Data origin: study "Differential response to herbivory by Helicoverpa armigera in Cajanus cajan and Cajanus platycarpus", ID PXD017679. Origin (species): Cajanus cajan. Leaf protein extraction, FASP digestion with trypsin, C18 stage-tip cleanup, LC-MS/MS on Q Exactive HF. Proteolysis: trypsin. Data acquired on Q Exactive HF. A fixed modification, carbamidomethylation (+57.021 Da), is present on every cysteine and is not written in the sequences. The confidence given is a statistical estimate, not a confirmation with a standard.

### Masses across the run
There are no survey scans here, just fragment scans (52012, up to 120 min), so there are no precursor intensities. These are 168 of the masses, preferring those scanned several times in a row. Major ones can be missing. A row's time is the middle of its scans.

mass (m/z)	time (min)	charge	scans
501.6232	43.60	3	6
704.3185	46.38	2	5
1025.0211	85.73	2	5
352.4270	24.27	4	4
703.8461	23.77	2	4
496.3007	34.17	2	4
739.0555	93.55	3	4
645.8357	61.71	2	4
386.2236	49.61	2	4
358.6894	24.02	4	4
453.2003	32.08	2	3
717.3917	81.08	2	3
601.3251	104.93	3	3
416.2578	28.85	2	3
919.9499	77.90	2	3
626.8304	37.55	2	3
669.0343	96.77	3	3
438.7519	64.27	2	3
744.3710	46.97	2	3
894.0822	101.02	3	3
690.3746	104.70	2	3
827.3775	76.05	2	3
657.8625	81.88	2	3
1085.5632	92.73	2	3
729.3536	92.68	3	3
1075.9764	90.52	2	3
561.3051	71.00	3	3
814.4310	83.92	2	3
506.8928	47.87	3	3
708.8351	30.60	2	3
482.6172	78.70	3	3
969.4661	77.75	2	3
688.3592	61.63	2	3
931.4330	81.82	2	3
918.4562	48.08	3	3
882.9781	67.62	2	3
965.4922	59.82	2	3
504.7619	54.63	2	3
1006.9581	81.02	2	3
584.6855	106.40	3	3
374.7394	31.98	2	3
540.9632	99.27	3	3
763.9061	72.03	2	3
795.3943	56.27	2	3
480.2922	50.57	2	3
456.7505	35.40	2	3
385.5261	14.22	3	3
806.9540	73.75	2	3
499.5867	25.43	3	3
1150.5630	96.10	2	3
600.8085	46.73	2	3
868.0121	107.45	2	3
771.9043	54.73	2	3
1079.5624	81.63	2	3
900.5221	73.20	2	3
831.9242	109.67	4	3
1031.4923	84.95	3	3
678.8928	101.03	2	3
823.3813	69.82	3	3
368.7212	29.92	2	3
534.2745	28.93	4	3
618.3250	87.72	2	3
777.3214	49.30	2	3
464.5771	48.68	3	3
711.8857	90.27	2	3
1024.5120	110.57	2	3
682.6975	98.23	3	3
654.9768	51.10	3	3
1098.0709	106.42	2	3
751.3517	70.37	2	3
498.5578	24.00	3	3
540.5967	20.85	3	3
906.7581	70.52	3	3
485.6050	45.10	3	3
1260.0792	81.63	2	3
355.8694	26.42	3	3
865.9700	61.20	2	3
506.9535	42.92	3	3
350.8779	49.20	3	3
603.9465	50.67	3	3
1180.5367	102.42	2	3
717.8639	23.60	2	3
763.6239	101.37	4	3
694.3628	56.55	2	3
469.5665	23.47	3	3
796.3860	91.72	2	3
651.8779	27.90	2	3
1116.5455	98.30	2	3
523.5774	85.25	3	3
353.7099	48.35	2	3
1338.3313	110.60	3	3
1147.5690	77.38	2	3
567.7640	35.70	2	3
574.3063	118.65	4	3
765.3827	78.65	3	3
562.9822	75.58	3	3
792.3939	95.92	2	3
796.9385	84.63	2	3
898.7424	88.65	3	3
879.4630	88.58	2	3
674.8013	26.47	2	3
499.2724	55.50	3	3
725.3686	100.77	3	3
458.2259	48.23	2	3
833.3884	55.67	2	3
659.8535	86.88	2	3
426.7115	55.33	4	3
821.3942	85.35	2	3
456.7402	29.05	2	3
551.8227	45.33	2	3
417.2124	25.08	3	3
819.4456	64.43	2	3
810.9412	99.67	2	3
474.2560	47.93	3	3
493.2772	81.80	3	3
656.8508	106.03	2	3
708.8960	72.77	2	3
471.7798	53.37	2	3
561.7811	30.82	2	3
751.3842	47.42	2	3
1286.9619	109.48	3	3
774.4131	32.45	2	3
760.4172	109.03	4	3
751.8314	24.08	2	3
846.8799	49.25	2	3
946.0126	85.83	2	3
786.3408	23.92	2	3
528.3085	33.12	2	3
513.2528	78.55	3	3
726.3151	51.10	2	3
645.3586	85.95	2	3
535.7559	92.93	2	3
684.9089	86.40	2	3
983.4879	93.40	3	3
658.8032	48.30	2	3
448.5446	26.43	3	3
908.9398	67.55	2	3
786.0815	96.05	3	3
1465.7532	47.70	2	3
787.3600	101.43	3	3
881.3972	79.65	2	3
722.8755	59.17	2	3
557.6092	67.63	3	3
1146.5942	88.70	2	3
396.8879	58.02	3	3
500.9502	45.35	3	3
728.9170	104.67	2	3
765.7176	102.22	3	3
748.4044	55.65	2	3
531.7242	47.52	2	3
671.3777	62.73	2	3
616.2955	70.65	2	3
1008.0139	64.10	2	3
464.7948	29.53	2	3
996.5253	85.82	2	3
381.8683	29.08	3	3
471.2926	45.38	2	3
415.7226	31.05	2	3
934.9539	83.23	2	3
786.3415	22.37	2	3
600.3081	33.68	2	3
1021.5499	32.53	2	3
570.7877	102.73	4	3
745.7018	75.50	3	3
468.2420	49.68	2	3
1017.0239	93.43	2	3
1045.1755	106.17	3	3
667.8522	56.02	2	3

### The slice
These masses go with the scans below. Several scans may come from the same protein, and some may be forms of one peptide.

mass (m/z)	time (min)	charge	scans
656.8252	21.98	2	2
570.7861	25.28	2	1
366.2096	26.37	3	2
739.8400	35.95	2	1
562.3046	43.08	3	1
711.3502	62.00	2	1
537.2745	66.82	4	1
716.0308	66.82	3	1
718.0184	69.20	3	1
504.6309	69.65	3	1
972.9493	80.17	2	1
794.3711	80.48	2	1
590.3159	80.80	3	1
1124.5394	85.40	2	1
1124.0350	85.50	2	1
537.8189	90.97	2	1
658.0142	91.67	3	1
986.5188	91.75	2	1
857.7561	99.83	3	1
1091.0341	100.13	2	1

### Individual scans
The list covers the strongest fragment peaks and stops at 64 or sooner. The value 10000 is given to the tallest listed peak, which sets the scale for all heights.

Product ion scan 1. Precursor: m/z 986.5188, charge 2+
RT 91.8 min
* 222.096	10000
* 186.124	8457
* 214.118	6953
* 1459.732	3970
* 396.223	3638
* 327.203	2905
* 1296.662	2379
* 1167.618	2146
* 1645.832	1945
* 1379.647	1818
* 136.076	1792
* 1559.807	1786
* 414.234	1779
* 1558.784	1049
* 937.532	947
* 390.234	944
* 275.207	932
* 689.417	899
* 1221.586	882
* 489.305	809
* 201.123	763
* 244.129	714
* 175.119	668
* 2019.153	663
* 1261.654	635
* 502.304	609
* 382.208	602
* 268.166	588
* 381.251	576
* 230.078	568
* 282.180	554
Best hit: NVLSVYETETFSLVDKK
Match confidence: 99%
From: Eukaryotic translation initiation factor 3 subunit B (KK1_043450, A0A151QYS0)
Fragment matches:
- 275.207: y2
- 390.234: y3
- 489.305: y4
- 689.417: y6
- 937.532: y8
- 1167.618: y10
- 1296.662: y11
- 1459.732: y12
- 1558.784: y13
- 1645.832: y14
- 214.118: b2
- 327.203: b3
- 414.234: b4
- 396.223: b4-H2O
- 186.124: a2
- 201.123: int(LS)
- 244.129: int(DK)
- 136.076: imm Y

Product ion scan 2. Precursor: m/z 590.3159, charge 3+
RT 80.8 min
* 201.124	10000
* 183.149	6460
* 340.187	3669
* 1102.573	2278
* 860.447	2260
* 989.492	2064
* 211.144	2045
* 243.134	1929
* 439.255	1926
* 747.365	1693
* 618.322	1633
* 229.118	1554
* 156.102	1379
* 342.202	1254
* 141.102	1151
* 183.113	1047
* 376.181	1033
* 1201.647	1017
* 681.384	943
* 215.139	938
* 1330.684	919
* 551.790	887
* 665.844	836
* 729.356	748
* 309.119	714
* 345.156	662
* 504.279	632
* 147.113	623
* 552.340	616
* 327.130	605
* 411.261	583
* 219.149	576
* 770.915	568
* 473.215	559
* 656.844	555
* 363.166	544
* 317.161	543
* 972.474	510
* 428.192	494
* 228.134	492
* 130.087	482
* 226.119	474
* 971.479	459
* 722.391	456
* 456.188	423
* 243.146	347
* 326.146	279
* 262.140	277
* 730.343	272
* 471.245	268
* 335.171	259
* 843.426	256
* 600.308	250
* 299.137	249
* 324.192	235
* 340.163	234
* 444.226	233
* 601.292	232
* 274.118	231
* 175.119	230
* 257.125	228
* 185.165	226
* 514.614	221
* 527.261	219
Best hit: DIPIEVLELENKNDK
Match confidence: 99%
From: Eukaryotic translation initiation factor 3 subunit B (KK1_043450, A0A151QYS0)
Fragment matches:
- 147.113: y1
- 262.140: y2
- 376.181: y3
- 504.279: y4
- 618.322: y5
- 747.365: y6
- 860.447: y7
- 989.492: y8
- 1102.573: y9
- 551.790: y9(2+)
- 1201.647: y10
- 1330.684: y11
- 665.844: y11(2+)
- 722.391: y12(2+)
- 770.915: y13(2+)
- 229.118: b2
- 439.255: b4
- 130.087: y1-NH3
- 600.308: y5-H2O
- 601.292: y5-NH3
- 729.356: y6-H2O
- 730.343: y6-NH3
- 843.426: y7-NH3
- 971.479: y8-H2O
- 972.474: y8-NH3
- 656.844: y11-H2O(2+)
- 201.124: a2
- 411.261: a4
- 183.149: int(IP-CO)
- 211.144: int(IP)
- 215.139: int(IE-CO)
- 243.134: int(IE)
- 243.146: int(NK)
- 324.192: int(IEV-H2O)
- 340.187: int(PIE)
- 342.202: int(IEV)
- 471.245: int(EVLE)
- 552.340: int(PIEVL)
- 681.384: int(PIEVLE)

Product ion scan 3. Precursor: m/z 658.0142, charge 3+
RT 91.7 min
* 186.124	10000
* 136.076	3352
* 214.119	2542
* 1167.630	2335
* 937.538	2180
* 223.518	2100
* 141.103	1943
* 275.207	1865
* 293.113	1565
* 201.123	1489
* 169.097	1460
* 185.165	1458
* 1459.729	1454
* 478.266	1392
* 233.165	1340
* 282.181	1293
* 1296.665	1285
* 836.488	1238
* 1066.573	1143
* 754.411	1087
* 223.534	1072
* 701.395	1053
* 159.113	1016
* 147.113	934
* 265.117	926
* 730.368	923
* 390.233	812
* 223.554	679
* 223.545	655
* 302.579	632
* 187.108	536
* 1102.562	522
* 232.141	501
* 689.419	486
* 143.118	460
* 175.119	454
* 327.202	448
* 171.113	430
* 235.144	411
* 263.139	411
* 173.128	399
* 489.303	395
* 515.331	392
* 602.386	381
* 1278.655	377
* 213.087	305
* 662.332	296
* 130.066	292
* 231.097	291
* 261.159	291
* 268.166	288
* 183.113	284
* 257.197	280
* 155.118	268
The same neutral mass as scan 1, in a different charge state and at about the same time. Recurring here: that scan's y2, y3, y4, y6, y8, y10, y11 and y12.
Best hit: NVLSVYETETFSLVDKK
Match confidence: 99%
From: Eukaryotic translation initiation factor 3 subunit B (KK1_043450, A0A151QYS0)
Fragment matches:
- 147.113: y1
- 275.207: y2
- 390.233: y3
- 489.303: y4
- 602.386: y5
- 689.419: y6
- 836.488: y7
- 937.538: y8
- 1066.573: y9
- 1167.630: y10
- 1296.665: y11
- 1459.729: y12
- 730.368: y12(2+)
- 214.119: b2
- 327.202: b3
- 257.197: y2-H2O
- 187.108: y3-NH3(2+)
- 1278.655: y11-H2O
- 186.124: a2
- 173.128: int(LS-CO)
- 183.113: int(LS-H2O)
- 201.123: int(LS)
- 213.087: int(ET-H2O)
- 231.097: int(ET)
- 235.144: int(VY-CO)
- 263.139: int(VY)
- 265.117: int(YE-CO)
- 293.113: int(YE)
- 136.076: imm Y

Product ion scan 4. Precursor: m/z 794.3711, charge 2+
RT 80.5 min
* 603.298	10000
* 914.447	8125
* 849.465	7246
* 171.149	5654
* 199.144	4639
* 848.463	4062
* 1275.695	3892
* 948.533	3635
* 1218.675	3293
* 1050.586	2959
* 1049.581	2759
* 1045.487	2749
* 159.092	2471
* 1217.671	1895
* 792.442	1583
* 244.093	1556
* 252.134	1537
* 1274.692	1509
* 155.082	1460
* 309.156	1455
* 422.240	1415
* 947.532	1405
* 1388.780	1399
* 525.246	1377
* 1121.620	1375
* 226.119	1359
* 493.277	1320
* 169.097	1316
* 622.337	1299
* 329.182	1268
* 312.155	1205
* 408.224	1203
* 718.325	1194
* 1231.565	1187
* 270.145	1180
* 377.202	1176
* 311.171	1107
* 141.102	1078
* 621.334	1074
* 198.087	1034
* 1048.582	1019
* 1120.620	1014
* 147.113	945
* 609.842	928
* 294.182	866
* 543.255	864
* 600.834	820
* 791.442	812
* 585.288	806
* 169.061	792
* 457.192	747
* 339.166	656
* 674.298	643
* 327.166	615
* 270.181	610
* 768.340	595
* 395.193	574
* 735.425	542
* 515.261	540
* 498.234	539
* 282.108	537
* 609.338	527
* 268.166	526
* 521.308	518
Best hit: EGGLWMPVDPETEK
Match confidence: 99%
From: Eukaryotic translation initiation factor 3 subunit B (KK1_043450, A0A151QYS0)
Fragment matches:
- 147.113: y1
- 377.202: y3
- 603.298: y5
- 718.325: y6
- 914.447: y8
- 1045.487: y9
- 1231.565: y10
- 244.093: b3
- 543.255: b5
- 674.298: b6
- 585.288: y5-H2O
- 169.061: b2-H2O
- 339.166: b4-H2O
- 525.246: b5-H2O
- 515.261: a5
- 312.155: int(PVD)
- 457.192: int(PETE)
- 159.092: imm W

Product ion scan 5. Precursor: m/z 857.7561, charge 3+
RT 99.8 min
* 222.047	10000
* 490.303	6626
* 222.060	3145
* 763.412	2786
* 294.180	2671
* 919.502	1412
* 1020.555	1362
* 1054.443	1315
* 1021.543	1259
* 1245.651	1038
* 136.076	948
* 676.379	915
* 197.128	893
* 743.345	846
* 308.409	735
Best hit: DFKGSADDFAVGGAGGVTGVSWPVFK
Match confidence: 90%
From: Eukaryotic translation initiation factor 3 subunit B (KK1_043450, A0A151QYS0)
Fragment matches:
- 294.180: y2
- 197.128: y3(2+)
- 490.303: y4
- 676.379: y5
- 763.412: y6
- 919.502: y8
- 1020.555: y9
- 1054.443: b10

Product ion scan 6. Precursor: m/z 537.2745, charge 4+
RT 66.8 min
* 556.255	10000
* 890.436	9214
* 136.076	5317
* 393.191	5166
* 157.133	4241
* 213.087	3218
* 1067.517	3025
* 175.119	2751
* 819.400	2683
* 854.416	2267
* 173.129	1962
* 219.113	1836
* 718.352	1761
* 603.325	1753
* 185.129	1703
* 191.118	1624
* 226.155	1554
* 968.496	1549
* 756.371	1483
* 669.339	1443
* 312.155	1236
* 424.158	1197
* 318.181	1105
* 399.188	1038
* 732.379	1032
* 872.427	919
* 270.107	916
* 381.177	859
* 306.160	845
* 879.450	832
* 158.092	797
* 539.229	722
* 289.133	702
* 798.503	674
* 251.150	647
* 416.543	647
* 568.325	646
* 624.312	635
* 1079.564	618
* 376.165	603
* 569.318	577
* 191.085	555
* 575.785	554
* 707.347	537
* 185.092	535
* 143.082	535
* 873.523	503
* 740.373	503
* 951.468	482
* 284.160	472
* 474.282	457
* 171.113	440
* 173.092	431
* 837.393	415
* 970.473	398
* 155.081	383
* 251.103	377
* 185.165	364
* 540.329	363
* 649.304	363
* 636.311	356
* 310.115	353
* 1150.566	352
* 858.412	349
Best hit: FAVIHGDNPKPDVSIYSMR
Match confidence: 99%
From: Eukaryotic translation initiation factor 3 subunit B (KK1_043450, A0A151QYS0)
Fragment matches:
- 175.119: y1
- 306.160: y2
- 393.191: y3
- 556.255: y4
- 669.339: y5
- 756.371: y6
- 970.473: y8
- 1067.517: y9
- 858.412: y15(2+)
- 219.113: b2
- 318.181: b3
- 568.325: b5
- 740.373: b7
- 854.416: b8
- 951.468: b9
- 1079.564: b10
- 158.092: y1-NH3
- 289.133: y2-NH3
- 376.165: y3-NH3
- 539.229: y4-NH3
- 837.393: b8-NH3
- 191.118: a2
- 540.329: a5
- 171.113: int(AV)
- 185.092: int(PD-CO)
- 213.087: int(PD)
- 226.155: int(PK)
- 251.103: int(YS)
- 251.150: int(IH)
- 310.115: int(HGD)
- 312.155: int(PDV)
- 399.188: int(PDVS)
- 424.158: int(HGDN)
- 136.076: imm Y

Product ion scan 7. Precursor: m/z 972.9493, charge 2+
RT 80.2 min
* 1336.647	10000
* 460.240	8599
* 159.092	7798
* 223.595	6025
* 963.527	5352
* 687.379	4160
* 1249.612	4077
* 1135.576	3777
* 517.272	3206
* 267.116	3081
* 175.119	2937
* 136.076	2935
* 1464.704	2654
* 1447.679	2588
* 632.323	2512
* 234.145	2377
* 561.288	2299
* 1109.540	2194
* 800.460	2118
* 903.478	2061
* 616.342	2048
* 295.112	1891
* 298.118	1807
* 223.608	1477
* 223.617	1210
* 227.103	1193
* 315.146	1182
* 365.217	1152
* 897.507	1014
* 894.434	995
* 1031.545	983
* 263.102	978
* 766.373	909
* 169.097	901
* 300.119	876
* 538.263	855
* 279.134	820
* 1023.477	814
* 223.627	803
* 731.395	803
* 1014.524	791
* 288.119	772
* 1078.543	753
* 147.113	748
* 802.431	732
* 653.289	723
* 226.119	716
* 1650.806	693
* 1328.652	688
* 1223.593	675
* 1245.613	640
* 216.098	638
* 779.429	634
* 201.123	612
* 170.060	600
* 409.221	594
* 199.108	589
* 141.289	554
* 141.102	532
Best hit: MYWQSNGDYLAVNVER
Match confidence: 99%
From: Eukaryotic translation initiation factor 3 subunit B (KK1_043450, A0A151QYS0)
Fragment matches:
- 175.119: y1
- 517.272: y4
- 616.342: y5
- 687.379: y6
- 800.460: y7
- 963.527: y8
- 1078.543: y9
- 1135.576: y10
- 1249.612: y11
- 1336.647: y12
- 1464.704: y13
- 1650.806: y14
- 295.112: b2
- 1447.679: y13-NH3
- 267.116: a2
- 216.098: int(QS)
- 315.146: int(WQ)
- 136.076: imm Y
- 159.092: imm W

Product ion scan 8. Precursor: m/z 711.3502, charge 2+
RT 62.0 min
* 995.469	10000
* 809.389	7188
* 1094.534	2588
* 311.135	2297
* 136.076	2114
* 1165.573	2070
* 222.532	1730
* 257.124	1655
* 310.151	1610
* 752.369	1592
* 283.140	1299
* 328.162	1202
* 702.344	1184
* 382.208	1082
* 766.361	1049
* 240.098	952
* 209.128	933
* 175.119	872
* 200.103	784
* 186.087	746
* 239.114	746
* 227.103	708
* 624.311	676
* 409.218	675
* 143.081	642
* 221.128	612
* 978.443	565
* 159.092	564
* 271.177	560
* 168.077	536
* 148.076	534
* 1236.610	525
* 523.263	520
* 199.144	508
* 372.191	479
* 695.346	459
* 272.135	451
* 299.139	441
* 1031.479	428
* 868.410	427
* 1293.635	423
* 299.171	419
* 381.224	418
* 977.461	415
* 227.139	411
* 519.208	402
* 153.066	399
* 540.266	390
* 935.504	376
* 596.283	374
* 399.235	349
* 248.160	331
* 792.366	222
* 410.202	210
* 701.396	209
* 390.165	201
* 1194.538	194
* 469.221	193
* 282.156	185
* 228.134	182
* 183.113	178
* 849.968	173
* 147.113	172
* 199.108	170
Best hit: QGAAVWGGATSFNR
Match confidence: 99%
From: Eukaryotic translation initiation factor 3 subunit B (KK1_043450, A0A151QYS0)
Fragment matches:
- 175.119: y1
- 523.263: y4
- 624.311: y5
- 695.346: y6
- 752.369: y7
- 809.389: y8
- 995.469: y9
- 1094.534: y10
- 1165.573: y11
- 1236.610: y12
- 1293.635: y13
- 186.087: b2
- 257.124: b3
- 328.162: b4
- 272.135: y2-NH3
- 792.366: y8-NH3
- 977.461: y9-H2O
- 978.443: y9-NH3
- 168.077: b2-H2O
- 239.114: b3-H2O
- 240.098: b3-NH3
- 310.151: b4-H2O
- 311.135: b4-NH3
- 409.218: b5-H2O
- 410.202: b5-NH3
- 596.283: b6-NH3
- 702.344: p-H2O(2+)
- 143.081: int(AA)
- 200.103: int(GAA)
- 299.171: int(GAAV)
- 159.092: imm W

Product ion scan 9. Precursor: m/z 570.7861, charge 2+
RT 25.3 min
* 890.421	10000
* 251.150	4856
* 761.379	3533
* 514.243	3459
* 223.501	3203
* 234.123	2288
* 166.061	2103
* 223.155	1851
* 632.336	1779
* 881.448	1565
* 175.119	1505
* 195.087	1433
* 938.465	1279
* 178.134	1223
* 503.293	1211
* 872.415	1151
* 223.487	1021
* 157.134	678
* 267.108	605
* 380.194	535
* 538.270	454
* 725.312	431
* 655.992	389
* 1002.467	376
Best hit: not identified

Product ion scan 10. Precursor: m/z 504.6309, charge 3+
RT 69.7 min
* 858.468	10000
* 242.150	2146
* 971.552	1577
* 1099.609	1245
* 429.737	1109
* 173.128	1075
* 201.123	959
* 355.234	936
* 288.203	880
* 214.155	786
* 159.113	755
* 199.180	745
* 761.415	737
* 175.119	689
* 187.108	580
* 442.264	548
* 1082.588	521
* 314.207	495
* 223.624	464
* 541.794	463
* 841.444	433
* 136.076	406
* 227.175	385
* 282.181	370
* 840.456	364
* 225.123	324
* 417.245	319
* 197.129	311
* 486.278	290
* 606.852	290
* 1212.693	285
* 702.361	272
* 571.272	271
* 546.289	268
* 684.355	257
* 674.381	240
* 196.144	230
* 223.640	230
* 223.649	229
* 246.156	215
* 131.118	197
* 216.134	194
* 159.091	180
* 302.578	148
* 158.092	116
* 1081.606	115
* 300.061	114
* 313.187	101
Best hit: VSLIQIPSKEELR
Match confidence: 99%
From: Eukaryotic translation initiation factor 3 subunit B (KK1_043450, A0A151QYS0)
Fragment matches:
- 175.119: y1
- 288.203: y2
- 417.245: y3
- 546.289: y4
- 674.381: y5
- 761.415: y6
- 858.468: y7
- 429.737: y7(2+)
- 971.552: y8
- 486.278: y8(2+)
- 1099.609: y9
- 1212.693: y10
- 606.852: y10(2+)
- 187.108: b2
- 158.092: y1-NH3
- 840.456: y7-H2O
- 841.444: y7-NH3
- 1081.606: y9-H2O
- 1082.588: y9-NH3
- 541.794: y9-NH3(2+)
- 282.181: b3-H2O
- 159.113: a2
- 173.128: int(SL-CO)
- 199.180: int(LI-CO)
- 201.123: int(SL)
- 214.155: int(IQ-CO)
- 216.134: int(SK)
- 227.175: int(LI)
- 242.150: int(IQ)
- 313.187: int(PSK)
- 314.207: int(SLI)
- 355.234: int(LIQ)
- 442.264: int(SLIQ)
- 571.272: int(PSKEE)
- 684.355: int(PSKEEL)

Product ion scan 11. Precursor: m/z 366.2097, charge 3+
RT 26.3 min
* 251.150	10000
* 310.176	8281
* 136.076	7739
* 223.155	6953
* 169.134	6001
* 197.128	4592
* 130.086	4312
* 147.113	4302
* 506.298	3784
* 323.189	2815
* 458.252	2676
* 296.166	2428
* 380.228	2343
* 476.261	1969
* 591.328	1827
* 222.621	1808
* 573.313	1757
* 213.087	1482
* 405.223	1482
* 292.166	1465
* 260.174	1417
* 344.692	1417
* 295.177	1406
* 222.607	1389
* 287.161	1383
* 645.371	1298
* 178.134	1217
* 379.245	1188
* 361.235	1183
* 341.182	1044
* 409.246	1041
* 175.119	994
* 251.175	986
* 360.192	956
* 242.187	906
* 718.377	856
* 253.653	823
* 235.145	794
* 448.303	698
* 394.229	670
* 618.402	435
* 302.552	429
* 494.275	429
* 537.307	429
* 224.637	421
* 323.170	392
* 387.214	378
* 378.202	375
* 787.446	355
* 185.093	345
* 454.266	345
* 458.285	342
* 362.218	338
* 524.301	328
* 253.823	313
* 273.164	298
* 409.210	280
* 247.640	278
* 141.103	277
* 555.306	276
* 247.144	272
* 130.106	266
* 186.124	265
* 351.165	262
Best hit: HLKPDPVYK
Match confidence: 99%
From: Eukaryotic translation initiation factor 3 subunit B (KK1_043450, A0A151QYS0)
Fragment matches:
- 147.113: y1
- 310.176: y2
- 409.246: y3
- 506.298: y4
- 253.653: y4(2+)
- 718.377: y6
- 251.150: b2
- 379.245: b3
- 591.328: b5
- 296.166: b5(2+)
- 344.692: b6(2+)
- 787.446: b7
- 394.229: b7(2+)
- 130.086: y1-NH3
- 292.166: y2-H2O
- 361.235: b3-H2O
- 362.218: b3-NH3
- 458.285: b4-H2O
- 573.313: b5-H2O
- 287.161: b5-H2O(2+)
- 223.155: a2
- 169.134: int(PV-CO)
- 185.093: int(PD-CO)
- 197.128: int(PV)
- 213.087: int(PD)
- 242.187: int(LK)
- 341.182: int(KPD)
- 360.192: int(PVY)
- 409.210: int(PDPV)
- 454.266: int(LKPD)
- 136.076: imm Y

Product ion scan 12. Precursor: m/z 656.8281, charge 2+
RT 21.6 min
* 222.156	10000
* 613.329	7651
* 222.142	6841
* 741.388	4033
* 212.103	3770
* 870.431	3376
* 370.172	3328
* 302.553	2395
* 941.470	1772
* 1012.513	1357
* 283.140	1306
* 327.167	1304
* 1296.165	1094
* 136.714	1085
Best hit: ATGAAAEGAPGSQPK
Match confidence: 90%
From: Clathrin light chain (KK1_017509, A0A151T7B0)
Fragment matches:
- 613.329: y6
- 741.388: y8
- 870.431: y9
- 941.470: y10
- 1012.513: y11
- 212.103: b3-H2O
- 283.140: b4-H2O
- 370.172: int(PGSQ)

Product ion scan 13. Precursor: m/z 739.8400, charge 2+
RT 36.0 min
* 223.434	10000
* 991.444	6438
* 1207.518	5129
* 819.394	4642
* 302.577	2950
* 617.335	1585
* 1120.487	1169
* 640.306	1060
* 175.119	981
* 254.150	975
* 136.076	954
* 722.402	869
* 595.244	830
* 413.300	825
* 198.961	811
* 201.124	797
Best hit: ASLSEGDSDNNLTR
Match confidence: 90%
From: Uncharacterized protein (KK1_031261, A0A151RX75)
Fragment matches:
- 175.119: y1
- 617.335: y5
- 819.394: y7
- 991.444: y9
- 1120.487: y10
- 1207.518: y11
- 254.150: b3-H2O
- 201.124: int(SL)

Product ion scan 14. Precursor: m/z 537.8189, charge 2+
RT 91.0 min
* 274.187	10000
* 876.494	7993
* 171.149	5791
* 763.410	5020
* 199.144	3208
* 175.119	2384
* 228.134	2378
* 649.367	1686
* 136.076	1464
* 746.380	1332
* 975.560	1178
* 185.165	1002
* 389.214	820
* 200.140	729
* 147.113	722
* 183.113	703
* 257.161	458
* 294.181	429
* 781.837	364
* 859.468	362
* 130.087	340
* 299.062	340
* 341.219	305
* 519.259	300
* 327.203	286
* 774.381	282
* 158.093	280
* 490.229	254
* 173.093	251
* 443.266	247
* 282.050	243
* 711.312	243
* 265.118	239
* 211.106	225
Best hit: VVINIFDVR
Match confidence: 99%
From: Eukaryotic translation initiation factor 3 subunit B (KK1_043450, A0A151QYS0)
Fragment matches:
- 175.119: y1
- 274.187: y2
- 389.214: y3
- 649.367: y5
- 763.410: y6
- 876.494: y7
- 975.560: y8
- 199.144: b2
- 158.093: y1-NH3
- 257.161: y2-NH3
- 519.259: y4-NH3
- 746.380: y6-NH3
- 859.468: y7-NH3
- 171.149: a2
- 200.140: int(IN-CO)
- 228.134: int(IN)
- 327.203: int(VIN)
- 341.219: int(INI)
- 490.229: int(NIFD)

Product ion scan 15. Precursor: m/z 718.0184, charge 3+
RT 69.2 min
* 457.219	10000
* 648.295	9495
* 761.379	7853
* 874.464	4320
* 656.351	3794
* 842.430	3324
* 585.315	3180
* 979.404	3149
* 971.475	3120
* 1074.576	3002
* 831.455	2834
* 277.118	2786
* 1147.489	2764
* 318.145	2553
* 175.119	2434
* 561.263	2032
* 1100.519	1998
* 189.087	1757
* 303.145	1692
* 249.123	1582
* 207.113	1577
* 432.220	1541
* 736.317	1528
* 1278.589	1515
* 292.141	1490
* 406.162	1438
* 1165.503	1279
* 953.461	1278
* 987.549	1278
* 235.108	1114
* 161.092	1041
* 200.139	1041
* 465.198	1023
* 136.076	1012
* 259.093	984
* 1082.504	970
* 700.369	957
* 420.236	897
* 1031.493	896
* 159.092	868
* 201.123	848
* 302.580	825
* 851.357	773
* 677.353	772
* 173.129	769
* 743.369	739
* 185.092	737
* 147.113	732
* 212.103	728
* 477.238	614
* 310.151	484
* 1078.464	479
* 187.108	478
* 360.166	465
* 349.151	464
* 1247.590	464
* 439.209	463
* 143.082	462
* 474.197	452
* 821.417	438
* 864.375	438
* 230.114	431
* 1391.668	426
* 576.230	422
Best hit: KYEAEDQDVSLLLSEQER
Match confidence: 99%
From: Eukaryotic translation initiation factor 3 subunit B (KK1_043450, A0A151QYS0)
Fragment matches:
- 175.119: y1
- 432.220: y3
- 561.263: y4
- 648.295: y5
- 761.379: y6
- 874.464: y7
- 987.549: y8
- 1074.576: y9
- 736.317: b6
- 864.375: b7
- 979.404: b8
- 1078.464: b9
- 1165.503: b10
- 1278.589: b11
- 1391.668: b12
- 743.369: y6-H2O
- 1147.489: b10-H2O
- 173.129: int(SL-CO)
- 187.108: int(VS)
- 201.123: int(SL)
- 136.076: imm Y

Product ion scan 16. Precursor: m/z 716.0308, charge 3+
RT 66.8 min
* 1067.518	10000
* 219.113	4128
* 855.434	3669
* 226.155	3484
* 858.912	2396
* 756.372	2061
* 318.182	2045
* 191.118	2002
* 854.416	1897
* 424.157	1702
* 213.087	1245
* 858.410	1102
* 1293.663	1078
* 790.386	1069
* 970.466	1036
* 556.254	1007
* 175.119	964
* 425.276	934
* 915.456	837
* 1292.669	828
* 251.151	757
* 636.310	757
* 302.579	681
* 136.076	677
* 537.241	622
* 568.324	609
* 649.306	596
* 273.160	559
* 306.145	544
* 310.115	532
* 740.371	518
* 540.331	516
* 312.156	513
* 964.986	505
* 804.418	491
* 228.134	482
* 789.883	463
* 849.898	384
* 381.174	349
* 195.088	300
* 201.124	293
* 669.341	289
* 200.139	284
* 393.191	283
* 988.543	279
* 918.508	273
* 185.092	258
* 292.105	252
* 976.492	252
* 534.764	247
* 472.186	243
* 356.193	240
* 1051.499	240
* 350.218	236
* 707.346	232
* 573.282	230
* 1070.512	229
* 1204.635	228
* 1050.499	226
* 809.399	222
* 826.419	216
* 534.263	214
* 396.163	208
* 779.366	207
Same neutral mass as scan 6, in a different charge state and at about the same time. Recurring here: scan 6's y1, y3, y4, y5, y6, y8, y9 and y15(2+).
Best hit: FAVIHGDNPKPDVSIYSMR
Match confidence: 99%
From: Eukaryotic translation initiation factor 3 subunit B (KK1_043450, A0A151QYS0)
Fragment matches:
- 175.119: y1
- 393.191: y3
- 556.254: y4
- 669.341: y5
- 756.372: y6
- 855.434: y7
- 970.466: y8
- 1067.518: y9
- 534.263: y9(2+)
- 1292.669: y11
- 789.883: y14(2+)
- 858.410: y15(2+)
- 219.113: b2
- 318.182: b3
- 568.324: b5
- 740.371: b7
- 854.416: b8
- 1050.499: y9-NH3
- 849.898: y15-NH3(2+)
- 191.118: a2
- 540.331: a5
- 826.419: a8
- 185.092: int(PD-CO)
- 195.088: int(HG)
- 201.124: int(SI)
- 213.087: int(PD)
- 226.155: int(PK)
- 251.151: int(IH)
- 310.115: int(HGD)
- 312.156: int(PDV)
- 350.218: int(VIH)
- 424.157: int(HGDN)
- 136.076: imm Y
- 534.764: y9(2+) 13C
- 1051.499: y9-NH3 13C
- 1293.663: y11 13C

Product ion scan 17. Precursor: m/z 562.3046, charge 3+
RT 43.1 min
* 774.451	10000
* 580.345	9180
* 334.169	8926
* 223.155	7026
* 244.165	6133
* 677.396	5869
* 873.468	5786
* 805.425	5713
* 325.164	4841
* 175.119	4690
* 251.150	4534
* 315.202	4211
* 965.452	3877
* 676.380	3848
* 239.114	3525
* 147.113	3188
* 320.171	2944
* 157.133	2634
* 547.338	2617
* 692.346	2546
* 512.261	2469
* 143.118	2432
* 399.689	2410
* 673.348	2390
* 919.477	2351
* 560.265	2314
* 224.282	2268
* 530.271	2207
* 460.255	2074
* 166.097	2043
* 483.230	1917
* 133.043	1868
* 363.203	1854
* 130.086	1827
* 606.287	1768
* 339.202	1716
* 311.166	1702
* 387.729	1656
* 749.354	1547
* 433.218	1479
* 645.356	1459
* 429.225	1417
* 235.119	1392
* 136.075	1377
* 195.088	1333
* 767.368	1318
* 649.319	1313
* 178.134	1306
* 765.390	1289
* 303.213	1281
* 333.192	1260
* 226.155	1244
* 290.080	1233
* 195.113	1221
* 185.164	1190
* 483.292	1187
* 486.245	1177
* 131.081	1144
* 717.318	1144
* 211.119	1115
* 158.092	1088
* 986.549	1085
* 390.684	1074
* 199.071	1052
Best hit: HTPPPHMIPPPPAPAK
Match confidence: 98%
From: Clathrin light chain (KK1_017509, A0A151T7B0)
Fragment matches:
- 147.113: y1
- 315.202: y3
- 483.292: y5
- 580.345: y6
- 677.396: y7
- 339.202: y7(2+)
- 774.451: y8
- 387.729: y8(2+)
- 239.114: b2
- 433.218: b4
- 530.271: b5
- 334.169: b6(2+)
- 399.689: b7(2+)
- 130.086: y1-NH3
- 512.261: b5-H2O
- 649.319: b6-H2O
- 325.164: b6-H2O(2+)
- 390.684: b7-H2O(2+)
- 211.119: a2
- 363.203: int(PPPA)
- 429.225: int(PPPH)
- 460.255: int(PPPPA)
- 560.265: int(PPPHM)
- 673.348: int(PPPHMI)

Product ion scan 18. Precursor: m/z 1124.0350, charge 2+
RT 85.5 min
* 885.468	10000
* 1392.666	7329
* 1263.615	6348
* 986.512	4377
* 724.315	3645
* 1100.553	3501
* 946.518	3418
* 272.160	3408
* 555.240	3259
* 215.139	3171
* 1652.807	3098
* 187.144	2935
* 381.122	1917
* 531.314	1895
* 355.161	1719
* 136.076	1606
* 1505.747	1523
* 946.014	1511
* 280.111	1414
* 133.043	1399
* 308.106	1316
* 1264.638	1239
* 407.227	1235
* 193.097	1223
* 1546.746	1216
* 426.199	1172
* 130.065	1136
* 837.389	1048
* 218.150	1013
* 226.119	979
Best hit: TLGYCFIEYNTPQEAELAK
Match confidence: 99%
From: Eukaryotic translation initiation factor 3 subunit B (KK1_043450, A0A151QYS0)
Fragment matches:
- 218.150: y2
- 531.314: y5
- 885.468: y8
- 986.512: y9
- 1100.553: y10
- 1263.615: y11
- 1392.666: y12
- 1505.747: y13
- 1652.807: y14
- 215.139: b2
- 272.160: b3
- 724.315: b6-H2O
- 837.389: b7-H2O
- 187.144: a2
- 226.119: int(PQ)
- 280.111: int(CF-CO)
- 308.106: int(CF)
- 355.161: int(PQE)
- 381.122: int(GYC)
- 426.199: int(PQEA)
- 555.240: int(PQEAE)
- 133.043: imm C(cam)
- 136.076: imm Y

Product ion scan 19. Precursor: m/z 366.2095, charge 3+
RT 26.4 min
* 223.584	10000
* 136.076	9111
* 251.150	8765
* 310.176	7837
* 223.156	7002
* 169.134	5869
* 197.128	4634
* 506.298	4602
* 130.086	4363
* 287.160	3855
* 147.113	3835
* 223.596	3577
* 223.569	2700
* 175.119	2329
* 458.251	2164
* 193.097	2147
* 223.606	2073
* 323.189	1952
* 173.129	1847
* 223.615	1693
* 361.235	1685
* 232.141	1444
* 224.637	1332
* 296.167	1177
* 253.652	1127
The same precursor as scan 11 and at about the same time. Shared peaks include that scan's b2, b5(2+), y1, y2, y4 and y4(2+).
Best hit: HLKPDPVYK
Match confidence: 98%
From: Eukaryotic translation initiation factor 3 subunit B (KK1_043450, A0A151QYS0)
Fragment matches:
- 147.113: y1
- 310.176: y2
- 506.298: y4
- 253.652: y4(2+)
- 251.150: b2
- 296.167: b5(2+)
- 130.086: y1-NH3
- 361.235: b3-H2O
- 287.160: b5-H2O(2+)
- 223.156: a2
- 169.134: int(PV-CO)
- 197.128: int(PV)
- 136.076: imm Y

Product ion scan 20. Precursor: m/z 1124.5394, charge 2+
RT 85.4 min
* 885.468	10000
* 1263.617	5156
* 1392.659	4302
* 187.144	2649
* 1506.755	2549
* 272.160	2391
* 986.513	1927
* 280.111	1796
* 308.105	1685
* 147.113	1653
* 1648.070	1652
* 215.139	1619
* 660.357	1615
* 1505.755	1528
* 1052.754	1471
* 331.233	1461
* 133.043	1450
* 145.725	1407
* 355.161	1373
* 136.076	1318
Best hit: TLGYCFIEYNTPQEAELAK with an M+1 precursor
Match confidence: 99%
From: Eukaryotic translation initiation factor 3 subunit B (KK1_043450, A0A151QYS0)
Fragment matches:
- 147.113: y1
- 331.233: y3
- 660.357: y6
- 885.468: y8
- 986.513: y9
- 1263.617: y11
- 1392.659: y12
- 1505.755: y13
- 215.139: b2
- 272.160: b3
- 187.144: a2
- 280.111: int(CF-CO)
- 308.105: int(CF)
- 355.161: int(PQE)
- 133.043: imm C(cam)
- 136.076: imm Y
- 1506.755: y13 13C

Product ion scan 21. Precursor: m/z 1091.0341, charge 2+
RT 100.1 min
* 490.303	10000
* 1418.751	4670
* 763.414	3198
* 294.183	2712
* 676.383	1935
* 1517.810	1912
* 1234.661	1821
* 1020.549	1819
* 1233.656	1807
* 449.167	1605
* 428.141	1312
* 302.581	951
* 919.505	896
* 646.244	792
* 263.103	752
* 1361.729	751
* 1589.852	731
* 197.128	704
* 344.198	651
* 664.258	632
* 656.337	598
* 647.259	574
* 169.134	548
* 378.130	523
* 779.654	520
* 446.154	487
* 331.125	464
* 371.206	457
Against scan 5, the neutral mass is about 390.19 Da lighter. The peaks in common include scan 5's y2, y4, y5, y6, y8 and y9. Shifted by that mass: scan 5's b10 to 664.258 (b7 here).
Best hit: GSADDFAVGGAGGVTGVSWPVFK
Match confidence: 99%
From: Eukaryotic translation initiation factor 3 subunit B (KK1_043450, A0A151QYS0)
Fragment matches:
- 294.183: y2
- 490.303: y4
- 676.383: y5
- 763.414: y6
- 919.505: y8
- 1020.549: y9
- 1233.656: y12
- 1361.729: y14
- 1418.751: y15
- 1517.810: y16
- 331.125: b4
- 446.154: b5
- 664.258: b7
- 428.141: b5-H2O
- 646.244: b7-H2O
- 169.134: int(PV-CO)
- 197.128: int(PV)
- 263.103: int(DF)
- 344.198: int(PVF)
- 378.130: int(DDF)
- 449.167: int(ADDF)
- 1234.661: y12 13C

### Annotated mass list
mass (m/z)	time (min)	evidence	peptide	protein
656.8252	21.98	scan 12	ATGAAAEGAPGSQPK	Clathrin light chain (A0A151T7B0)
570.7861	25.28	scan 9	unlabelled	-
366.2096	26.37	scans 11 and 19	HLKPDPVYK	Eukaryotic translation initiation factor 3 subunit B (A0A151QYS0)
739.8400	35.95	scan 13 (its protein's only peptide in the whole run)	ASLSEGDSDNNLTR	Uncharacterized protein (A0A151RX75) (rests on one peptide)
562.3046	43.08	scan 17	HTPPPHMIPPPPAPAK	Clathrin light chain (A0A151T7B0)
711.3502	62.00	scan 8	QGAAVWGGATSFNR	Eukaryotic translation initiation factor 3 subunit B (A0A151QYS0)
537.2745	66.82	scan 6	FAVIHGDNPKPDVSIYSMR	Eukaryotic translation initiation factor 3 subunit B (A0A151QYS0)
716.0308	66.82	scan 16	FAVIHGDNPKPDVSIYSMR	Eukaryotic translation initiation factor 3 subunit B (A0A151QYS0)
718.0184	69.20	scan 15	KYEAEDQDVSLLLSEQER	Eukaryotic translation initiation factor 3 subunit B (A0A151QYS0)
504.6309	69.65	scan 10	VSLIQIPSKEELR	Eukaryotic translation initiation factor 3 subunit B (A0A151QYS0)
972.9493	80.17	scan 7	MYWQSNGDYLAVNVER	Eukaryotic translation initiation factor 3 subunit B (A0A151QYS0)
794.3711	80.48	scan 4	EGGLWMPVDPETEK	Eukaryotic translation initiation factor 3 subunit B (A0A151QYS0)
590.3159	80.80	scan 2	DIPIEVLELENKNDK	Eukaryotic translation initiation factor 3 subunit B (A0A151QYS0)
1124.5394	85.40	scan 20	TLGYCFIEYNTPQEAELAK with an M+1 precursor	Eukaryotic translation initiation factor 3 subunit B (A0A151QYS0)
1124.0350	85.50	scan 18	TLGYCFIEYNTPQEAELAK	Eukaryotic translation initiation factor 3 subunit B (A0A151QYS0)
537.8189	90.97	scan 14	VVINIFDVR	Eukaryotic translation initiation factor 3 subunit B (A0A151QYS0)
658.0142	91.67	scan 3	NVLSVYETETFSLVDKK	Eukaryotic translation initiation factor 3 subunit B (A0A151QYS0)
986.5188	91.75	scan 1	NVLSVYETETFSLVDKK	Eukaryotic translation initiation factor 3 subunit B (A0A151QYS0)
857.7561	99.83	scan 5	DFKGSADDFAVGGAGGVTGVSWPVFK	Eukaryotic translation initiation factor 3 subunit B (A0A151QYS0)
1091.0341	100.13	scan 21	GSADDFAVGGAGGVTGVSWPVFK	Eukaryotic translation initiation factor 3 subunit B (A0A151QYS0)

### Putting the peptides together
- Scans 1, 2, 3, 4, 5, 6, 7, 8, 10, 11, 14, 15, 16, 18, 19, 20 and 21: 13 peptides of Eukaryotic translation initiation factor 3 subunit B (KK1_043450, A0A151QYS0). These scans cover residues 94-126, 202-210, 234-247, 285-293, 300-325, 341-357, 392-404, 416-431, 452-466, 479-497 and 634-651 of its 719 residues.
- Scans 12 and 17: 2 peptides of Clathrin light chain (KK1_017509, A0A151T7B0). These scans cover residues 246-261 and 276-290 of its 314 residues.